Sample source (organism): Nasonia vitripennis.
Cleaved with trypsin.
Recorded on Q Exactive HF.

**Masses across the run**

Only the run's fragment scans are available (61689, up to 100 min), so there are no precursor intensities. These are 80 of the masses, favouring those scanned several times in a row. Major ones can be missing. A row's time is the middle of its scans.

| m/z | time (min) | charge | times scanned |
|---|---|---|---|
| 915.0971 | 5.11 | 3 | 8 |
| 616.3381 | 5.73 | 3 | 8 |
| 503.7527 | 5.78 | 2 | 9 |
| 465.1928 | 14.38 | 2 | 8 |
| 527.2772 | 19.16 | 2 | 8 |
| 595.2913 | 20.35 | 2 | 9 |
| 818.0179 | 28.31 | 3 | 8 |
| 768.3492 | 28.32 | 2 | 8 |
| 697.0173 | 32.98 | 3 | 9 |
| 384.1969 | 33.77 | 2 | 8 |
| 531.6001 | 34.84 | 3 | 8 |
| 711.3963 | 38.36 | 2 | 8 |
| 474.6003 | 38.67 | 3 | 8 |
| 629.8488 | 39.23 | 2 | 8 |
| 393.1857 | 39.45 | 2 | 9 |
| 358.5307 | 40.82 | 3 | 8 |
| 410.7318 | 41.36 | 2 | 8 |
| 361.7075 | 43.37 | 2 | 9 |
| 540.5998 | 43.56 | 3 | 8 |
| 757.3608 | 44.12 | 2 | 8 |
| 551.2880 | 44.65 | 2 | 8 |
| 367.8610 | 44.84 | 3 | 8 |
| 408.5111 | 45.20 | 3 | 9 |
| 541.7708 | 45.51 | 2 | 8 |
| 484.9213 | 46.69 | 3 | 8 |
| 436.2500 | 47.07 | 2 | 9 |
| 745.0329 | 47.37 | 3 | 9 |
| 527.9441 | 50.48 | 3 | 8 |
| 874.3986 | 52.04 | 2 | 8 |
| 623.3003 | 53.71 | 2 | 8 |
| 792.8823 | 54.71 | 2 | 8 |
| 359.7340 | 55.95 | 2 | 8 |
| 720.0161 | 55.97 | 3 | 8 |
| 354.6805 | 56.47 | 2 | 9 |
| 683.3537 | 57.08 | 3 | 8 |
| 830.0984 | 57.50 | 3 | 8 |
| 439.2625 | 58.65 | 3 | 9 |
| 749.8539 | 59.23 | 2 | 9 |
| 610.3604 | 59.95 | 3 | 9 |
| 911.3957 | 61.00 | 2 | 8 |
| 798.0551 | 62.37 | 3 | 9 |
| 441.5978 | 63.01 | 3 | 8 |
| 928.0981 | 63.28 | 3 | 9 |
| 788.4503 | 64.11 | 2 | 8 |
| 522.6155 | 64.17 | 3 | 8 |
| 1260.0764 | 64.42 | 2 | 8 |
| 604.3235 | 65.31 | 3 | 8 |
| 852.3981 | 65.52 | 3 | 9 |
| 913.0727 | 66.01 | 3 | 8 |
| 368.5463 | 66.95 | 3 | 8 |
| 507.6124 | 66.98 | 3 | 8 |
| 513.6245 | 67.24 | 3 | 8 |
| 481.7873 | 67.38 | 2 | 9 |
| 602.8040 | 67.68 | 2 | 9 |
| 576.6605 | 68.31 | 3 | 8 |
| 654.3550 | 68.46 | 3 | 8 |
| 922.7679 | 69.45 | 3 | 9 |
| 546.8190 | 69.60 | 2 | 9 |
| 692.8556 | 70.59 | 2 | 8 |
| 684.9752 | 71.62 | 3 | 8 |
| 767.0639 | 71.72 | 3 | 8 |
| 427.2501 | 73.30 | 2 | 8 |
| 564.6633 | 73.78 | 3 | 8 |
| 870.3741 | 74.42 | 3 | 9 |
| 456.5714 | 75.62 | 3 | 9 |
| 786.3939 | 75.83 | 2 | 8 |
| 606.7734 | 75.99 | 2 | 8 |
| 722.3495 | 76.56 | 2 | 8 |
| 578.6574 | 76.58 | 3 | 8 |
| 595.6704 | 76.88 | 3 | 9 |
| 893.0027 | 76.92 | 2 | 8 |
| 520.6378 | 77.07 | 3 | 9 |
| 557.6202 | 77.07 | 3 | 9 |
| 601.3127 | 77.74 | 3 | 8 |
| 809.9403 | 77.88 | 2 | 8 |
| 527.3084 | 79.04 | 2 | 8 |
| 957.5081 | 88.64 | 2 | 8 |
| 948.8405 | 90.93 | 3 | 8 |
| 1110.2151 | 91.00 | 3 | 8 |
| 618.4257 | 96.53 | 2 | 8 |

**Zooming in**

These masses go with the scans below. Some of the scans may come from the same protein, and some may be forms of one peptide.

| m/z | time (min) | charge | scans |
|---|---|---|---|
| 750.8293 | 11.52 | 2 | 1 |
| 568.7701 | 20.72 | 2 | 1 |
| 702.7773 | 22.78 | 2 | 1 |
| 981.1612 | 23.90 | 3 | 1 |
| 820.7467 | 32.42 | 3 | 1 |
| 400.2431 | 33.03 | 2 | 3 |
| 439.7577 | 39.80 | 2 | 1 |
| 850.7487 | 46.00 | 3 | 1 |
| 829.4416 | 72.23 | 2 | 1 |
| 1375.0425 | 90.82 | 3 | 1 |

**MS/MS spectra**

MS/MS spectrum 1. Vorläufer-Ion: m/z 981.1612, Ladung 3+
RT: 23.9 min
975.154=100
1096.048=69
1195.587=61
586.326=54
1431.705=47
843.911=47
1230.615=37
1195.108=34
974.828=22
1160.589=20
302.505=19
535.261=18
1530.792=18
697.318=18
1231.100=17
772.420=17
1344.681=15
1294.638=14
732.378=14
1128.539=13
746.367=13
Peaks accounted for: 586.33 -> y5 | 772.42 -> y7 +SV | 1344.68 -> y15 | 1431.71 -> y16 +S | 1530.79 -> y17 +V | 1096.05 -> y23^2 | 1195.11 -> y25^2 +PT | 1230.62 -> y26^2 +A | 1294.64 -> y27^2 +K | 1128.54 -> b24^2 | 535.26 -> b5-NH3 | 732.38 -> b7-H2O | 746.37 -> b14-H2O^2 | 974.83 -> precursor-H2O^3 | 975.15 -> precursor-NH3^3
Sequence: QSHKAPTPPSNHQVSGGASGGSVSVPVSQR picked at isotope +1 [high, 85%]
From: Mitogen-activated protein kinase kinase kinase kinase (A0A7M7G4Y6)

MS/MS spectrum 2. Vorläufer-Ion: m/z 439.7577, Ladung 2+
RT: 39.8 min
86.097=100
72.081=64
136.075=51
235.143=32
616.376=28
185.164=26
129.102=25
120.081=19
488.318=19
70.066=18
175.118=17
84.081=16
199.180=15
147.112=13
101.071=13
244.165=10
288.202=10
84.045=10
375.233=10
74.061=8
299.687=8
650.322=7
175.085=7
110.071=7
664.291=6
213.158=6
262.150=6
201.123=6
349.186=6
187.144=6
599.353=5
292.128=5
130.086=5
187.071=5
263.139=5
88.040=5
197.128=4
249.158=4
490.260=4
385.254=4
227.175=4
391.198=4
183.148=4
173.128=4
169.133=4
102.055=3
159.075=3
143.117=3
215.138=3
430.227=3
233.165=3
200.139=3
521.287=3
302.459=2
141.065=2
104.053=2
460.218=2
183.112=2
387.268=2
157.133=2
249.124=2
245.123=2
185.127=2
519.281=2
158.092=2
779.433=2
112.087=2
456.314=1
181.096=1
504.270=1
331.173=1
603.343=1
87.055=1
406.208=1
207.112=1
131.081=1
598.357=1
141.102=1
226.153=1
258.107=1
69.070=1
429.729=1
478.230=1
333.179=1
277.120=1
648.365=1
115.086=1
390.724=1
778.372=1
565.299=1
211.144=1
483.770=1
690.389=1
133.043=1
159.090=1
Peaks accounted for: 175.12 -> y1 +R | 262.15 -> y2 +S | 375.23 -> y3 +I | 488.32 -> y4 +L | 616.38 -> y5 +Q | 779.43 -> y6 +Y | 263.14 -> b2 +VY | 391.20 -> b3 +Q | 158.09 -> y1-NH3 | 245.12 -> y2-NH3 | 299.69 -> y5-H2O^2 | 599.35 -> b5-H2O | 235.14 -> a2 | 173.13 -> int. IS-CO | 183.11 -> int. IS-H2O | 199.18 -> int. LI-CO | 201.12 -> int. IS | 227.18 -> int. LI | 292.13 -> int. YQ | 72.08 -> imm. V | 84.05 -> imm. Q-NH3 | 86.10 -> imm. L/I | 101.07 -> imm. Q | 112.09 -> imm. R-NH3 | 136.08 -> imm. Y
Sequence: VYQLISR [very high, 99%]
From: Mitogen-activated protein kinase kinase kinase kinase (A0A7M7G4Y6)

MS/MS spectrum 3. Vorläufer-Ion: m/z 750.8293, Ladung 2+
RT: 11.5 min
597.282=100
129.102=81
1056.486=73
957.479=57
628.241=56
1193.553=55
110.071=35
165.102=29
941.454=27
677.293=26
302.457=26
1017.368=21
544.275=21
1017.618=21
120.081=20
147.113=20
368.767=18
Peaks accounted for: 147.11 -> y1 +K | 941.45 -> y8 | 1056.49 -> y9 +D | 1193.55 -> y10 +H | 597.28 -> y10^2 | 677.29 -> y11^2 +C[+57.0215] | 1017.37 -> b8 | 628.24 -> b10^2 +HT | 129.10 -> y1-H2O | 110.07 -> imm. H | 120.08 -> imm. F
Sequence: FC[+57.0215]HDEQEAHTVK [very high, 99%]
From: RING finger and CHY zinc finger domain-containing protein 1 (A0A7M7IWY6)

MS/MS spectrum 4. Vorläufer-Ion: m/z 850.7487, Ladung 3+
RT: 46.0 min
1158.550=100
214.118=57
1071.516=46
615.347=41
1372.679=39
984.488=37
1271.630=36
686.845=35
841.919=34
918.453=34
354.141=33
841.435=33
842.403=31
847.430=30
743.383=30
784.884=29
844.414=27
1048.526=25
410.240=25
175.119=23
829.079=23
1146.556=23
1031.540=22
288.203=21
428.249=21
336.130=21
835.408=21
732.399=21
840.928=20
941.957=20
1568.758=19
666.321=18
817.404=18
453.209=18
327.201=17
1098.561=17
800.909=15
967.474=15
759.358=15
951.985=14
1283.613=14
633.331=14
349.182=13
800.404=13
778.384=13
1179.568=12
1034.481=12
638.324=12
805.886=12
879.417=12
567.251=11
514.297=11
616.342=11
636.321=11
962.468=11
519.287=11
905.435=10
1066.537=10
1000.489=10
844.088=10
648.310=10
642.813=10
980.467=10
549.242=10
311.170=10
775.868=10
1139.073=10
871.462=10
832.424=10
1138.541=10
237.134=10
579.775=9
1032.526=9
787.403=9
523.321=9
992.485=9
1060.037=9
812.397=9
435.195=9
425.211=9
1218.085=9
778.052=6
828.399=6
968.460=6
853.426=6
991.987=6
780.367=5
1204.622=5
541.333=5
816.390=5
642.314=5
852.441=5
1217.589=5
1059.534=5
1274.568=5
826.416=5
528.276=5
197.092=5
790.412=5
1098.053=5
Peaks accounted for: 175.12 -> y1 +R | 288.20 -> y2 +I | 514.30 -> y4 +PE | 615.35 -> y5 +T | 817.40 -> y7 +SD | 918.45 -> y8 +T | 1031.54 -> y9 +L | 1146.56 -> y10 +D | 1283.61 -> y11 +H | 642.31 -> y11^2 | 1568.76 -> y14 +PTS | 784.88 -> y14^2 | 835.41 -> y15^2 +T | 941.96 -> y17^2 +NV | 1048.53 -> y19^2 +NV | 1098.05 -> y20^2 +V | 778.05 -> y21^3 +H | 354.14 -> b3 +ESH | 453.21 -> b4 +V | 567.25 -> b5 +N | 666.32 -> b6 +V | 780.37 -> b7 +N | 980.47 -> b9 +VT | 759.36 -> b14^2 | 775.87 -> y14-H2O^2 | 336.13 -> b3-H2O | 435.20 -> b4-H2O | 549.24 -> b5-H2O | 648.31 -> b6-H2O | 962.47 -> b9-H2O | 1059.53 -> b10-H2O | 425.21 -> a4 | 638.32 -> a6 | 844.09 -> precursor-H2O^3 | 844.41 -> precursor-NH3^3 | 642.81 -> y11^2 isotope | 778.38 -> y21^3 isotope | 1098.56 -> y20^2 isotope
Sequence: ESHVNVNVTPTSHDLTSDTPEIR picked at isotope +2 [very high, 99%]
From: Mitogen-activated protein kinase kinase kinase kinase (A0A7M7G4Y6)

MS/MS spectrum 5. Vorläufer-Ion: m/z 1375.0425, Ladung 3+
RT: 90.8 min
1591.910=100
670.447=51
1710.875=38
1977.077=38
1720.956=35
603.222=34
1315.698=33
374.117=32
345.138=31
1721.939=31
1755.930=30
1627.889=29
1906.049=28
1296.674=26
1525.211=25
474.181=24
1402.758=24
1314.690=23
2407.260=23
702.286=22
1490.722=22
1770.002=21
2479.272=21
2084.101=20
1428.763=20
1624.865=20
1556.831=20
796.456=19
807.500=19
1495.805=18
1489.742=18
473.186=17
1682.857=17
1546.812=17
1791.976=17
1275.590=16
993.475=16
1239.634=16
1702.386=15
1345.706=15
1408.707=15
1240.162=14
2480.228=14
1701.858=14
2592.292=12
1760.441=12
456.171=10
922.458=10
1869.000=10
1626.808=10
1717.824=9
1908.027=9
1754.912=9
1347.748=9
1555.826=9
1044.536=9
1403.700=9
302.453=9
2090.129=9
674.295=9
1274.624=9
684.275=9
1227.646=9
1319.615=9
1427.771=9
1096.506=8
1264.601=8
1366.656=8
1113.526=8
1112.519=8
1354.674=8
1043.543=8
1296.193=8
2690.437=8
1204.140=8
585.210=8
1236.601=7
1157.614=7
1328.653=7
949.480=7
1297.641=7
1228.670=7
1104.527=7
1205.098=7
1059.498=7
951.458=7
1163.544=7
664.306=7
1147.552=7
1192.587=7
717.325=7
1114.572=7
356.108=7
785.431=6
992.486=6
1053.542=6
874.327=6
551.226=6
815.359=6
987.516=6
Peaks accounted for: -
Sequence: no confident match

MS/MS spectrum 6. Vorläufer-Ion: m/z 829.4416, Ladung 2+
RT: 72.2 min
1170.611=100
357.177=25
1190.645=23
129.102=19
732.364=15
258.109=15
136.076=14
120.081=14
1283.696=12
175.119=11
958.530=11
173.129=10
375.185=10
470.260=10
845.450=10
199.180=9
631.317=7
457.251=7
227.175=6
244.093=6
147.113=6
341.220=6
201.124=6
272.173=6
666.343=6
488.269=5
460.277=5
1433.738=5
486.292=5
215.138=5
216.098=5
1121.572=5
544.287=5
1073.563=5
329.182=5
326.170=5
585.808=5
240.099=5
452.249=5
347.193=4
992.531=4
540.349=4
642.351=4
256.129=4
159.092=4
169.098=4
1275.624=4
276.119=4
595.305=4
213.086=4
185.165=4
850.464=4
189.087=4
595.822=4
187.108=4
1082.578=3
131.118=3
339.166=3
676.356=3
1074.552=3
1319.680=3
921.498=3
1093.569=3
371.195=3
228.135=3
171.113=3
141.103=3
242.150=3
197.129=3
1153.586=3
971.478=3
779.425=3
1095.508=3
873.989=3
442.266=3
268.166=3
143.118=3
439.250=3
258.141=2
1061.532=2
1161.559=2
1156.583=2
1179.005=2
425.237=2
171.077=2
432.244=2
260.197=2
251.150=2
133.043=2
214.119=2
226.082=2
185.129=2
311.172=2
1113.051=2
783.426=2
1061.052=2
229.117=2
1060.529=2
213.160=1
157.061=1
Peaks accounted for: 175.12 -> y1 +R | 457.25 -> y4 +PGQ | 544.29 -> y5 +S | 631.32 -> y6 +S | 732.36 -> y7 +T | 845.45 -> y8 +L | 958.53 -> y9 +L | 1073.56 -> y10 +D | 1170.61 -> y11 +P | 585.81 -> y11^2 | 1283.70 -> y12 +L | 642.35 -> y12^2 | 189.09 -> b2 +TS | 276.12 -> b3 +S | 375.19 -> b4 +V | 488.27 -> b5 +L | 1153.59 -> y11-NH3 | 171.08 -> b2-H2O | 258.11 -> b3-H2O | 357.18 -> b4-H2O | 470.26 -> b5-H2O | 347.19 -> a4 | 460.28 -> a5 | 169.10 -> int. SV-H2O | 185.17 -> int. VL-CO | 187.11 -> int. SV | 197.13 -> int. LT-H2O | 199.18 -> int. LL-CO | 201.12 -> int. DL-CO | 213.09 -> int. PD | 213.16 -> int. VL | 215.14 -> int. LT | 227.18 -> int. LL | 229.12 -> int. DL | 326.17 -> int. LPD | 425.24 -> int. VLPD
Sequence: TSSVLPDLLTSSPGQR [very high, 99%]
From: Mitogen-activated protein kinase kinase kinase kinase (A0A7M7G4Y6)

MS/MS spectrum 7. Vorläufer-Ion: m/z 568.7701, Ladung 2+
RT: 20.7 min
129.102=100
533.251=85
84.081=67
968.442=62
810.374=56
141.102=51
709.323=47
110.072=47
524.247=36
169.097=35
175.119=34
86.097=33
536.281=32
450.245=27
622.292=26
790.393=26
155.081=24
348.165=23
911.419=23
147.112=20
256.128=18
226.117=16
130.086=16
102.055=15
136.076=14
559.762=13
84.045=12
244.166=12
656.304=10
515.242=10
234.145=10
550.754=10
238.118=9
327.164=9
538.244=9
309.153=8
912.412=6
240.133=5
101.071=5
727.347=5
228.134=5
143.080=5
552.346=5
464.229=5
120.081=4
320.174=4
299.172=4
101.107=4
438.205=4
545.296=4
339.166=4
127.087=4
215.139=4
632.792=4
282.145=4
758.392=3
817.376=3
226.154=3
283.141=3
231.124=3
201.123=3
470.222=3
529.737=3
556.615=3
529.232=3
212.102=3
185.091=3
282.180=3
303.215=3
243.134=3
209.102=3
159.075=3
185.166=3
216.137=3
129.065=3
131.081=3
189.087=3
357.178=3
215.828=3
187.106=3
Peaks accounted for: 175.12 -> y1 +R | 450.25 -> y3 +FQ | 622.29 -> y5 +GD | 709.32 -> y6 +S | 810.37 -> y7 +T | 911.42 -> y8 +T | 968.44 -> y9 +G | 533.25 -> y10^2 +P | 169.10 -> b2 +AP | 226.12 -> b3 +G | 327.16 -> b4 +T | 515.24 -> b6 +TS | 524.25 -> y10-H2O^2 | 309.15 -> b4-H2O | 141.10 -> a2 | 299.17 -> a4 | 559.76 -> precursor-H2O^2 | 127.09 -> int. PG-CO | 131.08 -> int. GT-CO | 155.08 -> int. PG | 159.08 -> int. GT | 189.09 -> int. TS | 238.12 -> int. PGT-H2O | 256.13 -> int. PGT | 357.18 -> int. PGTT | 84.05 -> imm. Q-NH3 | 101.07 -> imm. Q | 120.08 -> imm. F
Sequence: APGTTSGDFQR [very high, 99%]
From: Mitogen-activated protein kinase kinase kinase kinase (A0A7M7G4Y6)

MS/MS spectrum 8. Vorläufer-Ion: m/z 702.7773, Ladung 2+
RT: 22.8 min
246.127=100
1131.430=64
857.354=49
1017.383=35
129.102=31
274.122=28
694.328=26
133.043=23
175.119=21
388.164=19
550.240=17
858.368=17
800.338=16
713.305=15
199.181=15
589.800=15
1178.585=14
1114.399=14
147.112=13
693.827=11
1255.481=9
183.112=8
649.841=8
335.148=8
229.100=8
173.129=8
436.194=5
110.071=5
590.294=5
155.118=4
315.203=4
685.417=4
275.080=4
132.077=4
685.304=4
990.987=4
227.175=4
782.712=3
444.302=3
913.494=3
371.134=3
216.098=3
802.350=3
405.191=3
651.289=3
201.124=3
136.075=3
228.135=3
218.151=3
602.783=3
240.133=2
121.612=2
Peaks accounted for: 175.12 -> y1 +R | 335.15 -> y2 +C[+57.0215] | 436.19 -> y3 +T | 550.24 -> y4 +N | 713.31 -> y5 +Y | 800.34 -> y6 +S | 857.35 -> y7 +G | 1017.38 -> y8 +C[+57.0215] | 1131.43 -> y9 +N | 274.12 -> b2 +C[+57.0215]L | 388.16 -> b3 +N | 1114.40 -> y9-NH3 | 371.13 -> b3-NH3 | 133.04 -> a1 | 246.13 -> a2 | 216.10 -> int. NT | 228.14 -> int. LN | 275.08 -> int. NC[+57.0215] | 136.08 -> imm. Y
Sequence: C[+57.0215]LNC[+57.0215]GSYNTC[+57.0215]R [very high, 99%]
From: RING finger and CHY zinc finger domain-containing protein 1 (A0A7M7IWY6)

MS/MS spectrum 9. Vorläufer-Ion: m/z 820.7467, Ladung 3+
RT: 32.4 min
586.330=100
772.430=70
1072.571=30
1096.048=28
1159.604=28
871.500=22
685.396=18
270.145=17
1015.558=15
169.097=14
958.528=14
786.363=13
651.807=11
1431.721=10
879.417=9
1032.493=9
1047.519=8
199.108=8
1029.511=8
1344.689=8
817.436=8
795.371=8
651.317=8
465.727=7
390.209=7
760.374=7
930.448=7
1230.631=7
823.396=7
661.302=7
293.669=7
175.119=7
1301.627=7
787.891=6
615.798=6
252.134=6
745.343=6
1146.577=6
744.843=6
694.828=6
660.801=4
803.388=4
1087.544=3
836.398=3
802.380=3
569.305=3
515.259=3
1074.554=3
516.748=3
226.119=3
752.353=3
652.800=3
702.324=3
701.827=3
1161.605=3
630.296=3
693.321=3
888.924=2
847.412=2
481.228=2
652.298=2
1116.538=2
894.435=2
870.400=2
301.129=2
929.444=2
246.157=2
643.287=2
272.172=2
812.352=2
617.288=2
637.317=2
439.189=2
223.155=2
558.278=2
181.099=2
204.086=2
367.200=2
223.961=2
Peaks accounted for: 175.12 -> y1 +R | 390.21 -> y3 +SQ | 586.33 -> y5 +PV | 293.67 -> y5^2 | 685.40 -> y6 +V | 772.43 -> y7 +S | 871.50 -> y8 +V | 958.53 -> y9 +S | 1015.56 -> y10 +G | 1072.57 -> y11 +G | 1159.60 -> y12 +S | 1230.63 -> y13 +A | 1344.69 -> y15 +GG | 1431.72 -> y16 +S | 1047.52 -> y22^2 | 1096.05 -> y23^2 +P | 1146.58 -> y24^2 +T | 169.10 -> b2 +AP | 270.15 -> b3 +T | 367.20 -> b4 +P | 802.38 -> b8 | 930.45 -> b9 +Q | 465.73 -> b9^2 | 1029.51 -> b10 +V | 515.26 -> b10^2 | 1116.54 -> b11 +S | 615.80 -> b13^2 +GG | 1301.63 -> b14 +A | 651.32 -> b14^2 | 694.83 -> b15^2 +S | 795.37 -> b18^2 +GGS | 569.31 -> y5-NH3 | 1087.54 -> y23-NH3^2 | 252.13 -> b3-H2O | 786.36 -> b18-H2O^2 | 836.40 -> b19-NH3^2 | 879.42 -> b20-H2O^2 | 929.44 -> b21-NH3^2 | 181.10 -> int. PT-H2O | 199.11 -> int. PT | 661.30 -> int. PPSNHQ
Sequence: APTPPSNHQVSGGASGGSVSVPVSQR [very high, 99%]
From: Mitogen-activated protein kinase kinase kinase kinase (A0A7M7G4Y6)

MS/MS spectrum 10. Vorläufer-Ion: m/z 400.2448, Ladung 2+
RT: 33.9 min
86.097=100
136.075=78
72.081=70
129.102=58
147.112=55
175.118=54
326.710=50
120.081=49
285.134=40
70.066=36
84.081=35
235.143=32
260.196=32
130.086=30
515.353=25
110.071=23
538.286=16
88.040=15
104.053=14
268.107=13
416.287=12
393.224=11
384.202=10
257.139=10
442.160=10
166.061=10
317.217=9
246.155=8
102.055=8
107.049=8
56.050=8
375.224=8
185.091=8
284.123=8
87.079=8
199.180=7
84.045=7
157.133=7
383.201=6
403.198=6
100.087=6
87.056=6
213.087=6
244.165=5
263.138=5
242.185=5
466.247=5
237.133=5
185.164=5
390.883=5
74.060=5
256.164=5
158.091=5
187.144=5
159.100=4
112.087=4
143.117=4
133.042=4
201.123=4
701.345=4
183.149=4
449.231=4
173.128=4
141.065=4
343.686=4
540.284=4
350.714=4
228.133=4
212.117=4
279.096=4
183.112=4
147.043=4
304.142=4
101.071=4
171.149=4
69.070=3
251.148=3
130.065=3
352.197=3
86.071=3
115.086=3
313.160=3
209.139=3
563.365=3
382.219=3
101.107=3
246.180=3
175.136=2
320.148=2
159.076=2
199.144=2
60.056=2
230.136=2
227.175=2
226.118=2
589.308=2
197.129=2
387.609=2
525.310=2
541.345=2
Peaks accounted for: 147.11 -> y1 +K | 260.20 -> y2 +L | 317.22 -> y3 +G | 416.29 -> y4 +V | 515.35 -> y5 +V | 326.71 -> y6^2 +H | 285.13 -> b2 +FH | 384.20 -> b3 +V | 129.10 -> y1-H2O | 130.09 -> y1-NH3 | 242.19 -> y2-H2O | 257.14 -> a2 | 171.15 -> int. VV-CO | 199.14 -> int. VV | 209.14 -> int. HV-CO | 237.13 -> int. HV | 256.16 -> int. VVG | 393.22 -> int. HVVG | 72.08 -> imm. V | 84.08 -> imm. K-NH3 | 86.10 -> imm. L/I | 101.11 -> imm. K | 110.07 -> imm. H | 120.08 -> imm. F
Sequence: FHVVGLK [very high, 99%]
From: RING finger and CHY zinc finger domain-containing protein 1 (A0A7M7IWY6)

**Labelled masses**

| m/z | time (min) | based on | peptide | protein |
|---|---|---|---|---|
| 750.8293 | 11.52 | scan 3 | FC[+57.0215]HDEQEAHTVK | RING finger and CHY zinc finger domain-containing protein 1 (A0A7M7IWY6) |
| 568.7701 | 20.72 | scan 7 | APGTTSGDFQR | Mitogen-activated protein kinase kinase kinase kinase (A0A7M7G4Y6) |
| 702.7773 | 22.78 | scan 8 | C[+57.0215]LNC[+57.0215]GSYNTC[+57.0215]R | RING finger and CHY zinc finger domain-containing protein 1 (A0A7M7IWY6) |
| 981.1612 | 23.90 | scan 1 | QSHKAPTPPSNHQVSGGASGGSVSVPVSQR picked at isotope +1 | Mitogen-activated protein kinase kinase kinase kinase (A0A7M7G4Y6) |
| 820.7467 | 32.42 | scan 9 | APTPPSNHQVSGGASGGSVSVPVSQR | Mitogen-activated protein kinase kinase kinase kinase (A0A7M7G4Y6) |
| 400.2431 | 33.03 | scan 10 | FHVVGLK | RING finger and CHY zinc finger domain-containing protein 1 (A0A7M7IWY6) |
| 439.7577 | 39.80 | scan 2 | VYQLISR | Mitogen-activated protein kinase kinase kinase kinase (A0A7M7G4Y6) |
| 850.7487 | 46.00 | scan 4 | ESHVNVNVTPTSHDLTSDTPEIR picked at isotope +2 | Mitogen-activated protein kinase kinase kinase kinase (A0A7M7G4Y6) |
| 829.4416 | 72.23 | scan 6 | TSSVLPDLLTSSPGQR | Mitogen-activated protein kinase kinase kinase kinase (A0A7M7G4Y6) |
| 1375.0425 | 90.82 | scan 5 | unknown | - |

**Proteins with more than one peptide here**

- Scans 1, 2, 4, 6, 7 and 9: 6 peptides of Mitogen-activated protein kinase kinase kinase kinase (A0A7M7G4Y6). These scans cover residues 428-457, 553-563, 571-586, 626-648 and 687-693 of its 971 residues.
- Scans 3, 8 and 10: 3 peptides of RING finger and CHY zinc finger domain-containing protein 1 (A0A7M7IWY6). These scans cover residues 59-70 and 279-296 of its 328 residues.